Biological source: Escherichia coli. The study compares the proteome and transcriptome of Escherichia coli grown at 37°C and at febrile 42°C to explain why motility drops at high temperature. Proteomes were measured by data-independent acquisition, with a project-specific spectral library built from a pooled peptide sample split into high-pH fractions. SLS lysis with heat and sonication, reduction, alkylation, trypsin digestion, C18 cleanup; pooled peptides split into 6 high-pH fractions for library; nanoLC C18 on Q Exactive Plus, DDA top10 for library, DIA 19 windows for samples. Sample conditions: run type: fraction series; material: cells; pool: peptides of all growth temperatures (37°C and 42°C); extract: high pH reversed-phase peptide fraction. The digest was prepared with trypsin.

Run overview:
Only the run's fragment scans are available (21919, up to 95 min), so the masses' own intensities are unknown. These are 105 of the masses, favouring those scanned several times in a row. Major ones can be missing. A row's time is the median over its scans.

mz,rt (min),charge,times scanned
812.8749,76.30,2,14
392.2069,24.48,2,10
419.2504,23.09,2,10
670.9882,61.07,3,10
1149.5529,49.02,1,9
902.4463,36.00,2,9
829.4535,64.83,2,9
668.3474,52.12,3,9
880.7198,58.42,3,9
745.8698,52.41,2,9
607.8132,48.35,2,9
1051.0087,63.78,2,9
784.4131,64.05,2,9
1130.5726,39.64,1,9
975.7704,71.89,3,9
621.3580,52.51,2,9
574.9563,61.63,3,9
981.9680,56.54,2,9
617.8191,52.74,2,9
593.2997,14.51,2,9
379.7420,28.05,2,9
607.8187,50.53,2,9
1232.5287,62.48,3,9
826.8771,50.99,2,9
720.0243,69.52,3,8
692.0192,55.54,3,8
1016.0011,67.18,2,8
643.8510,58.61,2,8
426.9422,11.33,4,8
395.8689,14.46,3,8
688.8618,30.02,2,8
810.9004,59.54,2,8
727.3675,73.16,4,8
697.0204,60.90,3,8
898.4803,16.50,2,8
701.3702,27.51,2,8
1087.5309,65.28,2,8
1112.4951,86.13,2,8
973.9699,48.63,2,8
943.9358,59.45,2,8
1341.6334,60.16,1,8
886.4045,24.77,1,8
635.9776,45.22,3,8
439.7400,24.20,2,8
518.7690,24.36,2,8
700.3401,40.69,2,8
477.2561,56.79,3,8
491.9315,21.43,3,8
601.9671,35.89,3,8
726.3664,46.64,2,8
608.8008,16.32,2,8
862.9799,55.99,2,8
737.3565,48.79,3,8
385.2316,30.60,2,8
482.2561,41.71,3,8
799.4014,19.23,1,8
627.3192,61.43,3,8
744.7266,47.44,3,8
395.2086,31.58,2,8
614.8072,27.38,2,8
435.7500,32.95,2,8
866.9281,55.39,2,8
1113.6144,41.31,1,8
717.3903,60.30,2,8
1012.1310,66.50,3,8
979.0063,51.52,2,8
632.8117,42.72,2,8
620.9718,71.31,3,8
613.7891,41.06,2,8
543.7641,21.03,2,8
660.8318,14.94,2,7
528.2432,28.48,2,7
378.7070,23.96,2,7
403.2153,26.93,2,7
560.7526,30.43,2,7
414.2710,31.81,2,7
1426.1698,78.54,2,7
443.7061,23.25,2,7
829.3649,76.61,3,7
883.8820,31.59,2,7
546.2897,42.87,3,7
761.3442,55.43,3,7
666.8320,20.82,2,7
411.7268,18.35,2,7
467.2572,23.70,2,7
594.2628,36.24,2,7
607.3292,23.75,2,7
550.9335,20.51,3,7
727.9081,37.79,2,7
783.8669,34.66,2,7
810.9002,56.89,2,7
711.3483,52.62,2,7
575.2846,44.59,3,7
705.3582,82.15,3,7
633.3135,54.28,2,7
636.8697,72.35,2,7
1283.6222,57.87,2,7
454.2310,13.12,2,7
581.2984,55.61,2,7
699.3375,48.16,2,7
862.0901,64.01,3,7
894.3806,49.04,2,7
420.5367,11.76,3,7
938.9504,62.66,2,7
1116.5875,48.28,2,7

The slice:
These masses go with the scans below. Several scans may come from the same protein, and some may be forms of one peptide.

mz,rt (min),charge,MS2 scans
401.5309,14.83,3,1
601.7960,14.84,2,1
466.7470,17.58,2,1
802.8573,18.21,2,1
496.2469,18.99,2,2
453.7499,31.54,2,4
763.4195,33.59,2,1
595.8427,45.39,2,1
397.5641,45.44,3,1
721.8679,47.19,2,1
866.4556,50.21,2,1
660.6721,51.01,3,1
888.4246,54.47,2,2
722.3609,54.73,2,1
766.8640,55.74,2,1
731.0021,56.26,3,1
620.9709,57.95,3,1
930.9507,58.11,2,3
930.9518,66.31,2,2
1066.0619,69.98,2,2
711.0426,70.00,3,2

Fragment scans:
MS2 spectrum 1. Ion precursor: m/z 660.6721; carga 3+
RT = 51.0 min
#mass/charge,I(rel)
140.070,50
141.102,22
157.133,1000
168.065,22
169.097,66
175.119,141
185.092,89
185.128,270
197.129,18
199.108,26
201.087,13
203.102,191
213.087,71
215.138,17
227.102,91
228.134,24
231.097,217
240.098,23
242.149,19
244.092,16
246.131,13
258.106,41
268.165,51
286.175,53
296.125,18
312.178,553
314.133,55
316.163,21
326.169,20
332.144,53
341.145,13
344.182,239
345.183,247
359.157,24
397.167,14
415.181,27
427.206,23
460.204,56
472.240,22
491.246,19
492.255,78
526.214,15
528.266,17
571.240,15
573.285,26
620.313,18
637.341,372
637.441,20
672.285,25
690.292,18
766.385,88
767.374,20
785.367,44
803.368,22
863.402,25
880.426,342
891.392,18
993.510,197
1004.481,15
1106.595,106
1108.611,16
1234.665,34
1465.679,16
Hits:
1) AITETTEQLINEPLDHR: 99%
Assigned peaks: a2 = 157.133; y1 = 175.119; internal-TT-H2O = 185.092; b2 = 185.128; internal-IT-H2O = 197.129; internal-EP-CO = 199.108; internal-TT = 203.102; internal-TE-H2O = 213.087; internal-IT = 215.138; internal-EP = 227.102; internal-IN = 228.134; internal-TE = 231.097; internal-QL = 242.149; internal-NE = 244.092; b3-H2O = 268.165; b3 = 286.175; y2 = 312.178; internal-TET-H2O = 314.133; internal-PLD = 326.169; internal-TET = 332.144; internal-NEP = 341.145; internal-ITE = 344.182; internal-TEQ = 359.157; y3 = 427.206; internal-TTEQ = 460.204; internal-TEQL = 472.240; y5-NH3 = 620.313; y5 = 637.341; y6 = 766.385; y7-NH3 = 863.402; y7 = 880.426; y8 = 993.510; y9 = 1106.595

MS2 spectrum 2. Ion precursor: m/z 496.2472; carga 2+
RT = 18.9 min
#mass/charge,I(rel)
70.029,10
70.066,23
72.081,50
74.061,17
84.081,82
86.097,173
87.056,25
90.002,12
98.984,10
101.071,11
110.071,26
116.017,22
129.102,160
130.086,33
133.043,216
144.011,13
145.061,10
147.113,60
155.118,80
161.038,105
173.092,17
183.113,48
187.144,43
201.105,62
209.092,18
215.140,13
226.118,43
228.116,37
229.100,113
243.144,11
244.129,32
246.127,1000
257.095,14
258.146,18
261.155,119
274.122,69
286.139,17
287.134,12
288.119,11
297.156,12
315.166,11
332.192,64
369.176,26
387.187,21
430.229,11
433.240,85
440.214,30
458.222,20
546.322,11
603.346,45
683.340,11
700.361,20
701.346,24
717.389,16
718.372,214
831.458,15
Hits:
1) C[Carbamidomethyl]IN[Deamidated]GITANK: 99%
Assigned peaks: imm(T) = 74.061; imm(K-NH3) = 84.081; imm(L/I) = 86.097; imm(N) = 87.056; y1-H2O = 129.102; y1-NH3 = 130.086; a1 = 133.043; y1 = 147.113; internal-TA = 173.092; internal-IT-CO = 187.144; internal-IT = 215.140; y2-H2O = 243.144; y2-NH3 = 244.129; a2 = 246.127; y2 = 261.155; b2 = 274.122; internal-IN[Deamidated]G = 286.139; internal-TAN = 287.134; y3-NH3 = 315.166; y3 = 332.192; internal-N[Deamidated]GIT = 387.187; y4 = 433.240; y5 = 546.322; y6 = 603.346; y7-H2O = 700.361; y7-NH3 = 701.346; y7 = 718.372; y8 = 831.458

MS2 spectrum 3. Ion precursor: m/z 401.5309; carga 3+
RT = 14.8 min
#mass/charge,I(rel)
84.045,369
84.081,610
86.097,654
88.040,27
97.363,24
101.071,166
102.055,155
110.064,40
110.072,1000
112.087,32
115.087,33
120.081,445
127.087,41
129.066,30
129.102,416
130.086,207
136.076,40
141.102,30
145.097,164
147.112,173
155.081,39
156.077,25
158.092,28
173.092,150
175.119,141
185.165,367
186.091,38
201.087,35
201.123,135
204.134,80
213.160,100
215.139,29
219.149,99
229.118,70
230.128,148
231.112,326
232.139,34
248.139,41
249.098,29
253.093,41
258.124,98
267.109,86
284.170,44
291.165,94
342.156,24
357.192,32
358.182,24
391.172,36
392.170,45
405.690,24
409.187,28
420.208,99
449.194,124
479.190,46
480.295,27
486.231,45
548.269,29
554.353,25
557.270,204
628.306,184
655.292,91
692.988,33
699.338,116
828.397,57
Hits:
1) QFVEAAHESGK: 99%
Assigned peaks: imm(E-H2O) = 84.045; imm(K-NH3) = 84.081; a1 = 101.071; imm(E) = 102.055; imm(H) = 110.072; imm(F) = 120.081; y1-H2O = 129.102; y1-NH3 = 130.086; y1 = 147.112; y2 = 204.134; a2 = 248.139; b2-H2O = 258.124; y3 = 291.165; b3-H2O = 357.192; y8-H2O(2+) = 405.690; y4 = 420.208; b4-H2O = 486.231; y5 = 557.270; y6 = 628.306; y7 = 699.338

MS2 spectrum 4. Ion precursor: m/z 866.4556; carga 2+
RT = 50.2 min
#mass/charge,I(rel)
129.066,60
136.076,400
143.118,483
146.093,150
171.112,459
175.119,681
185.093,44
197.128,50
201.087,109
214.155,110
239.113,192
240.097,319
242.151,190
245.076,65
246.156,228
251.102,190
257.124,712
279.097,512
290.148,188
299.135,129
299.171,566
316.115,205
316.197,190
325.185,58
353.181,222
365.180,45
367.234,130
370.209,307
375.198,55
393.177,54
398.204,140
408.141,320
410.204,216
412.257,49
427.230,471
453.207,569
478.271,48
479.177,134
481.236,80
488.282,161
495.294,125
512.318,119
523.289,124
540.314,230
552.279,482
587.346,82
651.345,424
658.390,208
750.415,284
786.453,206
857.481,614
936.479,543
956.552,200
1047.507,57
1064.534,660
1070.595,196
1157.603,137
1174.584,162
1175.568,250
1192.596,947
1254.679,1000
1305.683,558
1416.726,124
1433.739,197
Hits:
1) GLQQIQQADVVVYDR: 99%
Assigned peaks: imm(Y) = 136.076; a2 = 143.118; b2 = 171.112; y1 = 175.119; internal-LQ-CO = 214.155; internal-LQ = 242.151; internal-QQ = 257.124; y2 = 290.148; b3 = 299.171; internal-LQQ = 370.209; b4-NH3 = 410.204; b4 = 427.230; y3 = 453.207; a5 = 512.318; b5-NH3 = 523.289; b5 = 540.314; y4 = 552.279; y5 = 651.345; y6 = 750.415; y8 = 936.479; y9-NH3 = 1047.507; y9 = 1064.534; y10-H2O = 1174.584; y10-NH3 = 1175.568; y10 = 1192.596; y11 = 1305.683; y12 = 1433.739
Likely interfering peptide: YDEAPSNVAQAVIEAR (2+), giving y2 = 246.156; b2 = 279.097; y3 = 375.198; b3 = 408.141; b4 = 479.177; y4 = 488.282; y6 = 658.390; y7 = 786.453; y8 = 857.481; y9 = 956.552; y10 = 1070.595; y12 = 1254.679

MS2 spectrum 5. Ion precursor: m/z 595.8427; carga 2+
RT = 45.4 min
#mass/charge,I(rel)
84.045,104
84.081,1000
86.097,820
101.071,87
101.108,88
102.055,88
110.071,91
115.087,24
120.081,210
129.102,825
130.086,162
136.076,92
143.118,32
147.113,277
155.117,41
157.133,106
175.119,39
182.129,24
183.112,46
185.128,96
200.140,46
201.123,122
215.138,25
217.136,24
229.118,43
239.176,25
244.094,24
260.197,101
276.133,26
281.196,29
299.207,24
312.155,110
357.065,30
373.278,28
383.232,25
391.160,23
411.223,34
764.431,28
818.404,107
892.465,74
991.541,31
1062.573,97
Hits:
1) KAVEFQDILK: 99%
Assigned peaks: imm(E-H2O) = 84.045; imm(K-NH3) = 84.081; imm(L/I) = 86.097; imm(Q) = 101.071; a1 = 101.108; imm(E) = 102.055; imm(F) = 120.081; y1-H2O = 129.102; y1-NH3 = 130.086; y1 = 147.113; b2-H2O = 182.129; b2-NH3 = 183.112; b2 = 200.140; internal-VE-CO = 201.123; internal-VE = 229.118; internal-QD = 244.094; y2 = 260.197; internal-FQ = 276.133; b3-H2O = 281.196; b3 = 299.207; y3 = 373.278; internal-FQD = 391.160; b4-NH3 = 411.223; b7 = 818.404; y7 = 892.465; y8 = 991.541; y9 = 1062.573

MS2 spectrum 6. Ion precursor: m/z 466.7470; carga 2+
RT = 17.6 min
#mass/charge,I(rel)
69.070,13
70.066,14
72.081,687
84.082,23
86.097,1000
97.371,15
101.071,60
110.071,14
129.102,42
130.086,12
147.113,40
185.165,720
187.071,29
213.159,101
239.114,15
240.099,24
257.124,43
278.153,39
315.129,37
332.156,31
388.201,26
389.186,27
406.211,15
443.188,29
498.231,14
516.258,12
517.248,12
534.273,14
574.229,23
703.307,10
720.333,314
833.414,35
Hits:
1) VIGEQQMK: 99%
Assigned peaks: imm(V) = 72.081; imm(K-NH3) = 84.082; imm(L/I) = 86.097; imm(Q) = 101.071; y1-H2O = 129.102; y1-NH3 = 130.086; y1 = 147.113; a2 = 185.165; internal-GE = 187.071; b2 = 213.159; internal-QQ = 257.124; y2 = 278.153; internal-GEQ = 315.129; y5(2+) = 332.156; y3-H2O = 388.201; y3-NH3 = 389.186; y3 = 406.211; internal-GEQQ = 443.188; y4-H2O = 516.258; y4-NH3 = 517.248; y4 = 534.273; y6-NH3 = 703.307; y6 = 720.333; y7 = 833.414

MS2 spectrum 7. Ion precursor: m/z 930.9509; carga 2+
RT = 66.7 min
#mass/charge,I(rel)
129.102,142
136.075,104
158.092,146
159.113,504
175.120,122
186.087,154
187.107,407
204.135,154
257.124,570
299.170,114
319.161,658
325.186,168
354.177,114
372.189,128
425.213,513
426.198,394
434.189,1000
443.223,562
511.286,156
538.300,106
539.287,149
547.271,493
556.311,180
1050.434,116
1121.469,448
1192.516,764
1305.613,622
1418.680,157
Hits:
1) SVANAIIAAC[Carbamidomethyl]DEVLN[Deamidated]N[Deamidated]GK: 99%
Assigned peaks: y1-H2O = 129.102; internal-AN-CO = 158.092; a2 = 159.113; internal-AN = 186.087; b2 = 187.107; y2 = 204.135; internal-ANA = 257.124; internal-NAI = 299.170; y3 = 319.161; b4-H2O = 354.177; b4 = 372.189; b5-H2O = 425.213; b5-NH3 = 426.198; y4 = 434.189; b5 = 443.223; b6-H2O = 538.300; b6-NH3 = 539.287; y5 = 547.271; b6 = 556.311; y9 = 1050.434; y10 = 1121.469; y11 = 1192.516; y12 = 1305.613; y13 = 1418.680

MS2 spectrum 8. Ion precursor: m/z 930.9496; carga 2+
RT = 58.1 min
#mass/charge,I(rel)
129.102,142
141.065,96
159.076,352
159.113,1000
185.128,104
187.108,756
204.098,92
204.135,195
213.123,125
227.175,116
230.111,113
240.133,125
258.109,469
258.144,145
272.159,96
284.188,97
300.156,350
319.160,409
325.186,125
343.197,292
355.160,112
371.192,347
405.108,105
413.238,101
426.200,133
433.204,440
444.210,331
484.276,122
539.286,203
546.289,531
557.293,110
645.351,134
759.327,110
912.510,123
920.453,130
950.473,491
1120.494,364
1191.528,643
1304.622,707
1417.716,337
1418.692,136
The same precursor as scan 7, but 9 min earlier. A modification may sit on another residue here, which would move the fragments between the two sites. Recurring here: that scan's b2, y2 and y3.
Hits:
1) SVAN[Deamidated]AIIAAC[Carbamidomethyl]DEVLNN[Deamidated]GK: 98%
Assigned peaks: y1-H2O = 129.102; a2 = 159.113; internal-AI = 185.128; b2 = 187.108; y2 = 204.135; internal-II = 227.175; b3-H2O = 240.133; internal-AN[Deamidated]A = 258.109; b3 = 258.144; internal-N[Deamidated]AI = 300.156; y3 = 319.160; b4-H2O = 355.160; internal-AN[Deamidated]AI = 371.192; internal-C[Carbamidomethyl]DE = 405.108; internal-N[Deamidated]AII = 413.238; b5-H2O = 426.200; y4 = 433.204; b5 = 444.210; b6-H2O = 539.286; y5 = 546.289; b6 = 557.293; y6 = 645.351; y10 = 1120.494; y11 = 1191.528; y12 = 1304.622

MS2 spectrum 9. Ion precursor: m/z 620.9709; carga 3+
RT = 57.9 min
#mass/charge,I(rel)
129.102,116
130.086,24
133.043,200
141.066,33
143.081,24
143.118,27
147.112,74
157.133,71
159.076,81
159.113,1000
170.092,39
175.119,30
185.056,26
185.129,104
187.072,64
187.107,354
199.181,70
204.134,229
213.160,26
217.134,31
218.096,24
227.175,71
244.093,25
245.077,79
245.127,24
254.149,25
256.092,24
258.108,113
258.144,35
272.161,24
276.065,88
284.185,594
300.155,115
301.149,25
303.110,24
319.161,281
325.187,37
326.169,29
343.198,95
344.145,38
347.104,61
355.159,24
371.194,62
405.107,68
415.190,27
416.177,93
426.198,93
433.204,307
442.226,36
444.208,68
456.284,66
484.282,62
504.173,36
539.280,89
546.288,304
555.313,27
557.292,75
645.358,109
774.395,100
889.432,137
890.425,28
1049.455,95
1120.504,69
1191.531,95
The same neutral mass as scan 7, at another charge, but 9 min earlier. A modification may sit on another residue here, which would move the fragments between the two sites. The peaks in common include scan 7's b2, y2 and y3.
Hits:
1) SVAN[Deamidated]AIIAAC[Carbamidomethyl]DEVLNN[Deamidated]GK: 98%
Assigned peaks: y1-H2O = 129.102; y1-NH3 = 130.086; imm(C(cam)) = 133.043; internal-AA = 143.081; y1 = 147.112; internal-AI-CO = 157.133; internal-AN[Deamidated]-CO = 159.076; a2 = 159.113; internal-AI = 185.129; internal-AN[Deamidated] = 187.072; b2 = 187.107; internal-II-CO = 199.181; y2 = 204.134; internal-VL = 213.160; internal-II = 227.175; internal-DE = 245.077; internal-AN[Deamidated]A = 258.108; b3 = 258.144; internal-C[Carbamidomethyl]D = 276.065; internal-N[Deamidated]AI = 300.155; y3-H2O = 301.149; internal-AAC[Carbamidomethyl] = 303.110; y3 = 319.161; internal-DEV = 344.145; internal-AC[Carbamidomethyl]D = 347.104; b4-H2O = 355.159; internal-AN[Deamidated]AI = 371.194; internal-C[Carbamidomethyl]DE = 405.107; y4-H2O = 415.190; y4-NH3 = 416.177; b5-H2O = 426.198; y4 = 433.204; internal-VLNN[Deamidated] = 442.226; b5 = 444.208; internal-C[Carbamidomethyl]DEV = 504.173; b6-H2O = 539.280; y5 = 546.288; b6 = 557.292; y6 = 645.358; y7 = 774.395; y8 = 889.432; y9 = 1049.455; y11 = 1191.531

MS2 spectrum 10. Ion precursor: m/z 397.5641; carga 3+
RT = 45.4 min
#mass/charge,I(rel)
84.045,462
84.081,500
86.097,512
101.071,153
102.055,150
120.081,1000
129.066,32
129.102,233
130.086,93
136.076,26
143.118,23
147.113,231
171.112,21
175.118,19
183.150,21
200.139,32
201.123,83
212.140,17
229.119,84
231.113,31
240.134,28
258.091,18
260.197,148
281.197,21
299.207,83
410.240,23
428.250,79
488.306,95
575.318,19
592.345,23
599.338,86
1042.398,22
Same neutral mass as scan 5, in a different charge state and at about the same time. Recurring here: that scan's b2, b3, y1 and y2.
Hits:
1) KAVEFQDILK: 99%
Assigned peaks: imm(E-H2O) = 84.045; imm(K-NH3) = 84.081; imm(L/I) = 86.097; imm(Q) = 101.071; imm(E) = 102.055; imm(F) = 120.081; y1-H2O = 129.102; y1-NH3 = 130.086; internal-AV-CO = 143.118; y1 = 147.113; internal-AV = 171.112; b2 = 200.139; internal-VE-CO = 201.123; internal-VE = 229.119; y2 = 260.197; b3-H2O = 281.197; b3 = 299.207; b4-H2O = 410.240; b4 = 428.250; y4 = 488.306; b5 = 575.318; y5-NH3 = 599.338

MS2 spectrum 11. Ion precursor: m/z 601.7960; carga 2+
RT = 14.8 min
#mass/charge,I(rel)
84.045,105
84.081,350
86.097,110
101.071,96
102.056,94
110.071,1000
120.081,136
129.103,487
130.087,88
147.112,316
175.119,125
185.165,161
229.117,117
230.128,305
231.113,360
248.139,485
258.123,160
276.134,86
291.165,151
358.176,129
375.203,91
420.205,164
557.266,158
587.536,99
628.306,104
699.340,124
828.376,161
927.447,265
Same neutral mass as scan 3, in a different charge state and at about the same time. The peaks in common include that scan's y1, y3, y4, y5, y6 and y7.
Hits:
1) QFVEAAHESGK: 99%
Assigned peaks: imm(E-H2O) = 84.045; imm(K-NH3) = 84.081; a1 = 101.071; imm(E) = 102.056; imm(H) = 110.071; imm(F) = 120.081; y1-H2O = 129.103; y1-NH3 = 130.087; y1 = 147.112; internal-VE = 229.117; a2 = 248.139; b2-H2O = 258.123; b2 = 276.134; y3 = 291.165; b3-NH3 = 358.176; b3 = 375.203; y4 = 420.205; y5 = 557.266; y6 = 628.306; y7 = 699.340; y8 = 828.376; y9 = 927.447

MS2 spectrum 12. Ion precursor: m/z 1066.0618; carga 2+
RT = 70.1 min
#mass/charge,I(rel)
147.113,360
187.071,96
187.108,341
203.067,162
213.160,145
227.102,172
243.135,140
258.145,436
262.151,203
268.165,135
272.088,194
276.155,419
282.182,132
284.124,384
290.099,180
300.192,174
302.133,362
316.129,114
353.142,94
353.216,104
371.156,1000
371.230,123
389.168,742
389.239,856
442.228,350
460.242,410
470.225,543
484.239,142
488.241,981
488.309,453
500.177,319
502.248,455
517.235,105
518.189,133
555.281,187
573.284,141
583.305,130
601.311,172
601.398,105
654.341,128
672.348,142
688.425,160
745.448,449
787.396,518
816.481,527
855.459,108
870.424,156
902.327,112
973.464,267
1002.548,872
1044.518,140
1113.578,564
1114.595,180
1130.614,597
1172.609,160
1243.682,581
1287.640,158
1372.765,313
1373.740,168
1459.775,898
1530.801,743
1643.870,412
Hits:
1) VSDSVLASEIQGEAGSLVIEK: 99%
Assigned peaks: y1 = 147.113; internal-GE = 187.071; b2 = 187.108; internal-SD = 203.067; internal-VL = 213.160; internal-EI = 243.135; y2-H2O = 258.145; internal-SDS-H2O = 272.088; y2 = 276.155; internal-SVL-H2O = 282.182; b3-H2O = 284.124; internal-SDS = 290.099; internal-SVL = 300.192; b3 = 302.133; b4-H2O = 371.156; y3-H2O = 371.230; b4 = 389.168; y3 = 389.239; a5 = 460.242; b5-H2O = 470.225; b5 = 488.241; y4 = 488.309; b6-H2O = 583.305; b6 = 601.311; y5 = 601.398; b7-H2O = 654.341; b7 = 672.348; y6 = 688.425; y7 = 745.448; y8 = 816.481; b9-H2O = 870.424; y10 = 1002.548; y11-NH3 = 1113.578; y11 = 1130.614; y12 = 1243.682; y14 = 1459.775; y15 = 1530.801; y16 = 1643.870

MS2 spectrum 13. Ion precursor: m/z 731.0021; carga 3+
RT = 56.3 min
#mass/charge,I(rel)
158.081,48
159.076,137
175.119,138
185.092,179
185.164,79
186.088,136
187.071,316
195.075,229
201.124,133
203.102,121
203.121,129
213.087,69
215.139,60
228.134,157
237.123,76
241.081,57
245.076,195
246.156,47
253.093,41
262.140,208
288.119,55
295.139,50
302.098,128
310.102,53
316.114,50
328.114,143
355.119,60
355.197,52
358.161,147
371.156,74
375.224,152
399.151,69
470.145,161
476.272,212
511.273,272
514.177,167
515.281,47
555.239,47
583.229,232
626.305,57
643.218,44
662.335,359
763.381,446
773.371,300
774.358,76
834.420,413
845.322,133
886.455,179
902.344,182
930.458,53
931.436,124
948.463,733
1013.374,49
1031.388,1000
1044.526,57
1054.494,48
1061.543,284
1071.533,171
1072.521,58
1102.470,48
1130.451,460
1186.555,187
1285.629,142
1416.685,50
Hits:
1) C[Carbamidomethyl]GHDLFDGEVINATGETLDK: 99%
Assigned peaks: internal-TG = 159.076; internal-NA = 186.088; internal-GE = 187.071; internal-TL = 215.139; internal-IN = 228.134; internal-HD = 253.093; y2 = 262.140; internal-TGE = 288.119; internal-DGE = 302.098; b3 = 355.119; y3 = 375.224; b4 = 470.145; y4 = 476.272; b5 = 583.229; y6 = 662.335; y7 = 763.381; y8 = 834.420; b7 = 845.322; b8 = 902.344; y9-H2O = 930.458; y9-NH3 = 931.436; y9 = 948.463; b9-H2O = 1013.374; b9 = 1031.388; y10-NH3 = 1044.526; y10 = 1061.543; b10 = 1130.451

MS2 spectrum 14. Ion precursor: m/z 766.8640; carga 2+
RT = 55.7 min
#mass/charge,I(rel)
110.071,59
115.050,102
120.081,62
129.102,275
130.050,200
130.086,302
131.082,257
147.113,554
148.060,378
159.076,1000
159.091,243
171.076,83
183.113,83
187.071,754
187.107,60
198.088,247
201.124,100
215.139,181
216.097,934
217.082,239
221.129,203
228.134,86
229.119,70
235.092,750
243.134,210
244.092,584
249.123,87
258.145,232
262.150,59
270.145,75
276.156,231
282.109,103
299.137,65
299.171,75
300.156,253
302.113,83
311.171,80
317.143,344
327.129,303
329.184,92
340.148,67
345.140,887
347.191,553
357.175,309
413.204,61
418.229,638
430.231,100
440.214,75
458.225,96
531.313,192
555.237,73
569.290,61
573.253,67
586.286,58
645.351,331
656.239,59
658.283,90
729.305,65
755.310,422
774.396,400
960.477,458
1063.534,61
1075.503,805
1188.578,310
Hits:
1) TGGELDWENLAAEK: 99%
Assigned peaks: internal-GG = 115.050; y1-H2O = 129.102; y1-NH3 = 130.086; a2 = 131.082; y1 = 147.113; b2 = 159.076; imm(W) = 159.091; internal-GE = 187.071; b3-H2O = 198.088; internal-LD-CO = 201.124; internal-EL-CO = 215.139; b3 = 216.097; internal-NL = 228.134; internal-LD = 229.119; internal-EL = 243.134; internal-EN = 244.092; y2-H2O = 258.145; y2 = 276.156; internal-NLA = 299.171; internal-GEL = 300.156; internal-DW = 302.113; a4 = 317.143; b4-H2O = 327.129; y3-H2O = 329.184; b4 = 345.140; y3 = 347.191; internal-ENL = 357.175; y4 = 418.229; a5 = 430.231; b5-H2O = 440.214; b5 = 458.225; y5 = 531.313; b6-H2O = 555.237; b6 = 573.253; y10-NH3(2+) = 586.286; y6 = 645.351; y7 = 774.396; y8 = 960.477; y9 = 1075.503; y10 = 1188.578

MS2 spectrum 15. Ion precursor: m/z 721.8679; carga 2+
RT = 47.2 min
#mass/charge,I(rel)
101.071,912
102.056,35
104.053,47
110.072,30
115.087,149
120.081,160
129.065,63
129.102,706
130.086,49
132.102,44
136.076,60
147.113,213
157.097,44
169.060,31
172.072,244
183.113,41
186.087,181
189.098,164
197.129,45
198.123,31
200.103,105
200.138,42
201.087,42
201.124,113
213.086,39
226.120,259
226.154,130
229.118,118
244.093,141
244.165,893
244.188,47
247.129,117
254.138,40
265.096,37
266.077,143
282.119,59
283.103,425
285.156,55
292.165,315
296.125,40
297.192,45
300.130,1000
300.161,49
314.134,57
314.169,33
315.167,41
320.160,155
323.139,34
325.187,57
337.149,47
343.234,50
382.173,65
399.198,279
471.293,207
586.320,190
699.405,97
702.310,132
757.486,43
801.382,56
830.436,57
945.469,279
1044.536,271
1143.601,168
Hits:
1) NGQVVDMLN[Deamidated]GAVPK: 99%
Assigned peaks: imm(Q) = 101.071; imm(M) = 104.053; internal-GA = 129.065; y1-H2O = 129.102; y1-NH3 = 130.086; y1 = 147.113; b2 = 172.072; internal-GQ = 186.087; internal-VP = 197.129; internal-LN[Deamidated]-CO = 201.124; y2-H2O = 226.154; internal-LN[Deamidated] = 229.118; internal-N[Deamidated]GA = 244.093; y2 = 244.165; b3-H2O = 282.119; b3-NH3 = 283.103; internal-GQV = 285.156; b3 = 300.130; internal-VVD = 314.169; internal-GAVP = 325.187; y3 = 343.234; b4-NH3 = 382.173; b4 = 399.198; y5 = 471.293; y6 = 586.320; y7 = 699.405; y8 = 830.436; y9 = 945.469; y10 = 1044.536; y11 = 1143.601

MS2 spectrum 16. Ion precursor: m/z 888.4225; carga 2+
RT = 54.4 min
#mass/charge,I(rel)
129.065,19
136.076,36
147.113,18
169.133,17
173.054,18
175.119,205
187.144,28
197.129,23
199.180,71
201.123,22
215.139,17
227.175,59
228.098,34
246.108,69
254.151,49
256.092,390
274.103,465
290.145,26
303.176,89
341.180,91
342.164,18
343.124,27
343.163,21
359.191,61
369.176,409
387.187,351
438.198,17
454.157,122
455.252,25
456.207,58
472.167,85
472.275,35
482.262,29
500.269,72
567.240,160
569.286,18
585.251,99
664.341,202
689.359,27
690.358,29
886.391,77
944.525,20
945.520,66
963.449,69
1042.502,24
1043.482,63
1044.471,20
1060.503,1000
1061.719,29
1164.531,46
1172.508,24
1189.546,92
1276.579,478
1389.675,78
Hits:
1) DGTLISEPPSDFQVDR: 99%
Assigned peaks: b2 = 173.054; y1 = 175.119; internal-TL-CO = 187.144; internal-TL-H2O = 197.129; internal-LI-CO = 199.180; internal-IS = 201.123; internal-TL = 215.139; internal-LI = 227.175; a3 = 246.108; b3-H2O = 256.092; b3 = 274.103; y2 = 290.145; internal-QVD = 343.163; a4 = 359.191; b4-H2O = 369.176; b4 = 387.187; a5 = 472.275; b5-H2O = 482.262; b5 = 500.269; y5 = 664.341; y8 = 963.449; y9-H2O = 1042.502; y9-NH3 = 1043.482; y9 = 1060.503; y10 = 1189.546; y11 = 1276.579; y12 = 1389.675

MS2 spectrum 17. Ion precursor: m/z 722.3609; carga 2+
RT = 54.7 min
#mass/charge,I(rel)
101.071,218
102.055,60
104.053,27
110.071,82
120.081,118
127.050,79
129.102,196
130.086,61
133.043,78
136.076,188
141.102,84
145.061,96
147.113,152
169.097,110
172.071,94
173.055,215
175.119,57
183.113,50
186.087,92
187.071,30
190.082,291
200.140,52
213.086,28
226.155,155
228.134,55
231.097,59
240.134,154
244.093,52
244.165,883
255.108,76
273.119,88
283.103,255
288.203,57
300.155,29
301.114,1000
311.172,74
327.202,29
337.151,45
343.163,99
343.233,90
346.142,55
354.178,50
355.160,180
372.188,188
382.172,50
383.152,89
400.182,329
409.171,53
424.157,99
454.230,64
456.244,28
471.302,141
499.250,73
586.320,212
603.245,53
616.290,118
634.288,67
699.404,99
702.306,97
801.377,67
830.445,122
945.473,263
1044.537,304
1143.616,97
Relative to scan 15, this peptide measures about 0.99 Da heavier. Recurring here: scan 15's y2, y3, y6, y7, y8, y9, y10 and y11. Shifted by that mass: that scan's b2 to 173.055, b3 to 301.114, b4 to 400.182.
Hits:
1) N[Deamidated]GQVVDMLN[Deamidated]GAVPK: 98%
Assigned peaks: imm(Q) = 101.071; imm(M) = 104.053; y1-H2O = 129.102; y1-NH3 = 130.086; a2 = 145.061; y1 = 147.113; b2 = 173.055; internal-GQ = 186.087; internal-QV-CO = 200.140; y2-H2O = 226.155; internal-QV = 228.134; internal-N[Deamidated]GA = 244.093; y2 = 244.165; a3 = 273.119; b3-H2O = 283.103; b3 = 301.114; internal-QVV = 327.202; internal-N[Deamidated]GAV = 343.163; y3 = 343.233; internal-VDM = 346.142; a4 = 372.188; b4-H2O = 382.172; b4-NH3 = 383.152; b4 = 400.182; b5 = 499.250; y6 = 586.320; y7 = 699.404; y8 = 830.445; y9 = 945.473; y10 = 1044.537; y11 = 1143.616

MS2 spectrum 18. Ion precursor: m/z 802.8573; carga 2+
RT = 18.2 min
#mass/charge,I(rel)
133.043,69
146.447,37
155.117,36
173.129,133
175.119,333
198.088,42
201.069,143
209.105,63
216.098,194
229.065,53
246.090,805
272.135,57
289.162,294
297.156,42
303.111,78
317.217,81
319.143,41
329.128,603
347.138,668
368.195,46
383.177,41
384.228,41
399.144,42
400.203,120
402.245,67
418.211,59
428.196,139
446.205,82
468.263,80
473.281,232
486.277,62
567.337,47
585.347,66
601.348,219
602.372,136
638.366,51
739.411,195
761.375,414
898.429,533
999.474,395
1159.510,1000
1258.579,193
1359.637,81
Hits:
1) MNTVC[Carbamidomethyl]THC[Carbamidomethyl]QAINR: 99%
Assigned peaks: imm(C(cam)) = 133.043; y1 = 175.119; internal-NT-H2O = 198.088; internal-NT = 216.098; b2-NH3 = 229.065; b2 = 246.090; y2-NH3 = 272.135; y2 = 289.162; a3 = 319.143; b3-H2O = 329.128; b3 = 347.138; internal-C[Carbamidomethyl]TH = 399.144; y3 = 402.245; a4 = 418.211; b4-H2O = 428.196; b4 = 446.205; y4 = 473.281; y5 = 601.348; y6 = 761.375; y7 = 898.429; y8 = 999.474; y9 = 1159.510; y10 = 1258.579; y11 = 1359.637

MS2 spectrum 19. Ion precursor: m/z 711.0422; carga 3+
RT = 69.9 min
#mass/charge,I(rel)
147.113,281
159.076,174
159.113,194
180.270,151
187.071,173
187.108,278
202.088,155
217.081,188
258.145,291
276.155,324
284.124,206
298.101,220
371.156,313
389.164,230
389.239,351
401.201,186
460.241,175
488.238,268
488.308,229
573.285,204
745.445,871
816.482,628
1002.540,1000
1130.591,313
The same neutral mass as scan 12, at another charge and at about the same time. The peaks in common include scan 12's y1, y2, y3, y4, y7, y8, y10 and y11.
Hits:
1) VSDSVLASEIQGEAGSLVIEK: 99%
Assigned peaks: y1 = 147.113; internal-AS = 159.076; a2 = 159.113; internal-GE = 187.071; b2 = 187.108; internal-SE = 217.081; y2-H2O = 258.145; y2 = 276.155; b3-H2O = 284.124; b4-H2O = 371.156; b4 = 389.164; y3 = 389.239; internal-LASE = 401.201; a5 = 460.241; b5 = 488.238; y4 = 488.308; y7 = 745.445; y8 = 816.482; y10 = 1002.540; y11 = 1130.591

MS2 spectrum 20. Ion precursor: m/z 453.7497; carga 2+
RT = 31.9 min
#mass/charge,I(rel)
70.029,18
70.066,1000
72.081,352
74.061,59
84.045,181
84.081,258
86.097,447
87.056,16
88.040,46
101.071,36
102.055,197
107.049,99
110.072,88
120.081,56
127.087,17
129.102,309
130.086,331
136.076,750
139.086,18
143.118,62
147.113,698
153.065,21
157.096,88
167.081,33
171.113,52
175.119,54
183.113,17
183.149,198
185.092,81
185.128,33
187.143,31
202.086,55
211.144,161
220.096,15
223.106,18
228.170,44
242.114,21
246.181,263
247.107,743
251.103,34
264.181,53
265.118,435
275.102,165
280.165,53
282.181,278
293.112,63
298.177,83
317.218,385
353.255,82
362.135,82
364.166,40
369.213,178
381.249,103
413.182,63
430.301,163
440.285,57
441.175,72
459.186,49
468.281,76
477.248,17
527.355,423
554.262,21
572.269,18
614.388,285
Hits:
1) EYSPLAVK: 99%
Assigned peaks: imm(P) = 70.066; imm(V) = 72.081; imm(E-H2O) = 84.045; imm(K-NH3) = 84.081; imm(L/I) = 86.097; a1 = 102.055; y1-H2O = 129.102; y1-NH3 = 130.086; imm(Y) = 136.076; internal-AV-CO = 143.118; y1 = 147.113; internal-SP-CO = 157.096; internal-SP-H2O = 167.081; internal-AV = 171.113; internal-PL-CO = 183.149; internal-SP = 185.092; internal-LA = 185.128; internal-PL = 211.144; internal-YS-CO = 223.106; y2-H2O = 228.170; y2 = 246.181; internal-YS = 251.103; y5(2+) = 264.181; a2 = 265.118; b2-H2O = 275.102; internal-SPL-H2O = 280.165; internal-PLA = 282.181; b2 = 293.112; internal-SPL = 298.177; y3 = 317.218; b3-H2O = 362.135; internal-SPLA = 369.213; internal-PLAV = 381.249; y4 = 430.301; b4-H2O = 459.186; y5 = 527.355; b5-H2O = 572.269; y6 = 614.388

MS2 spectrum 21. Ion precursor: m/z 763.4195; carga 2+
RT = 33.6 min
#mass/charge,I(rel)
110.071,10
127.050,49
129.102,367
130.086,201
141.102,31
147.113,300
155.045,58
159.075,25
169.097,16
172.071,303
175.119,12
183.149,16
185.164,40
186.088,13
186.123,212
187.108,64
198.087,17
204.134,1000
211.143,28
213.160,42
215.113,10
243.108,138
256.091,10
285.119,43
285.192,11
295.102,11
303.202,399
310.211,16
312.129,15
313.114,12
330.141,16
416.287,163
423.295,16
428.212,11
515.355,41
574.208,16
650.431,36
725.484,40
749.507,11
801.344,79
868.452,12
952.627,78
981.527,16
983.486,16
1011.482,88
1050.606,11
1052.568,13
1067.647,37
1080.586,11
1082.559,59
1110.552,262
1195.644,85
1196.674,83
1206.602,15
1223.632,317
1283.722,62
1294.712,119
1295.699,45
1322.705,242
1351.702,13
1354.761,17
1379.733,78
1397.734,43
Hits:
1) GNASEDARPIVLVGK: 99%
Assigned peaks: y1-H2O = 129.102; y1-NH3 = 130.086; y1 = 147.113; b2-NH3 = 155.045; internal-AS = 159.075; b2 = 172.071; internal-PI-CO = 183.149; internal-IV-CO = 185.164; internal-NA = 186.088; y2-H2O = 186.123; y2-NH3 = 187.108; y2 = 204.134; internal-PI = 211.143; internal-IV = 213.160; a3 = 215.113; b3 = 243.108; y3-H2O = 285.192; y3 = 303.202; internal-PIV = 310.211; b4-H2O = 312.129; b4-NH3 = 313.114; b4 = 330.141; y4 = 416.287; internal-PIVL = 423.295; y5 = 515.355; b6 = 574.208; y7 = 725.484; b8 = 801.344; y9 = 952.627; a10 = 983.486; b10 = 1011.482; y10 = 1067.647; a11 = 1082.559; b11 = 1110.552; a12 = 1195.644; b12-NH3 = 1206.602; b12 = 1223.632; y12 = 1283.722; a13 = 1294.712; b13 = 1322.705; y13 = 1354.761; b14 = 1379.733

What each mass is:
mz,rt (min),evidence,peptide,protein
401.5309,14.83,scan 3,QFVEAAHESGK,ygjR
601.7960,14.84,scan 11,QFVEAAHESGK,ygjR
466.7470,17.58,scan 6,VIGEQQMK,pepA
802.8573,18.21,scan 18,MNTVC[Carbamidomethyl]THC[Carbamidomethyl]QAINR,trxC
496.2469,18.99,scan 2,C[Carbamidomethyl]IN[Deamidated]GITANK,aspA
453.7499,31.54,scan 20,EYSPLAVK,aspA
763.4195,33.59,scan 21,GNASEDARPIVLVGK,pepA
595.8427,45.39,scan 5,KAVEFQDILK,aspA
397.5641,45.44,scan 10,KAVEFQDILK,aspA
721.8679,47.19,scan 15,NGQVVDMLN[Deamidated]GAVPK,trxC
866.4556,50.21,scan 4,GLQQIQQADVVVYDR,cysG
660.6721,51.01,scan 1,AITETTEQLINEPLDHR,cysG
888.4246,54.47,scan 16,DGTLISEPPSDFQVDR,hisB
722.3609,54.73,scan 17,N[Deamidated]GQVVDMLN[Deamidated]GAVPK,trxC
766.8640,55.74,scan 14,TGGELDWENLAAEK,cysG
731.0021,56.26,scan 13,C[Carbamidomethyl]GHDLFDGEVINATGETLDK,trxC
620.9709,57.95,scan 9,SVAN[Deamidated]AIIAAC[Carbamidomethyl]DEVLNN[Deamidated]GK,aspA
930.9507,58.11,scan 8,SVAN[Deamidated]AIIAAC[Carbamidomethyl]DEVLNN[Deamidated]GK,aspA
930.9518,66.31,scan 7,SVANAIIAAC[Carbamidomethyl]DEVLN[Deamidated]N[Deamidated]GK,aspA
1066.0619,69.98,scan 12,VSDSVLASEIQGEAGSLVIEK,ygjR
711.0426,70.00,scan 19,VSDSVLASEIQGEAGSLVIEK,ygjR

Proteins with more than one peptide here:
- Scans 1, 4 and 14: 3 peptides of Siroheme synthase (cysG, P0AEA9). These scans cover residues 199-215, 235-249 and 362-375 of its 457 residues.
- Scans 2, 5, 7, 8, 9, 10 and 20: 4 peptides of Aspartate ammonia-lyase (aspA, Q8XDS0). These scans cover residues 71-88, 177-186, 244-251 and 390-398 of its 478 residues.
- Scans 3, 11, 12 and 19: 2 peptides of Uncharacterized oxidoreductase YgjR (ygjR, P42599). These scans cover residues 15-25 and 231-251 of its 328 residues.
- Scans 6 and 21: 2 peptides of Cytosol aminopeptidase (pepA, P68768). These scans cover residues 222-229 and 256-270 of its 503 residues.
- Scans 13, 15, 17 and 18: 3 peptides of Thioredoxin 2 (trxC, P0AGG6). These scans cover residues 1-13, 28-47 and 115-128 of its 139 residues.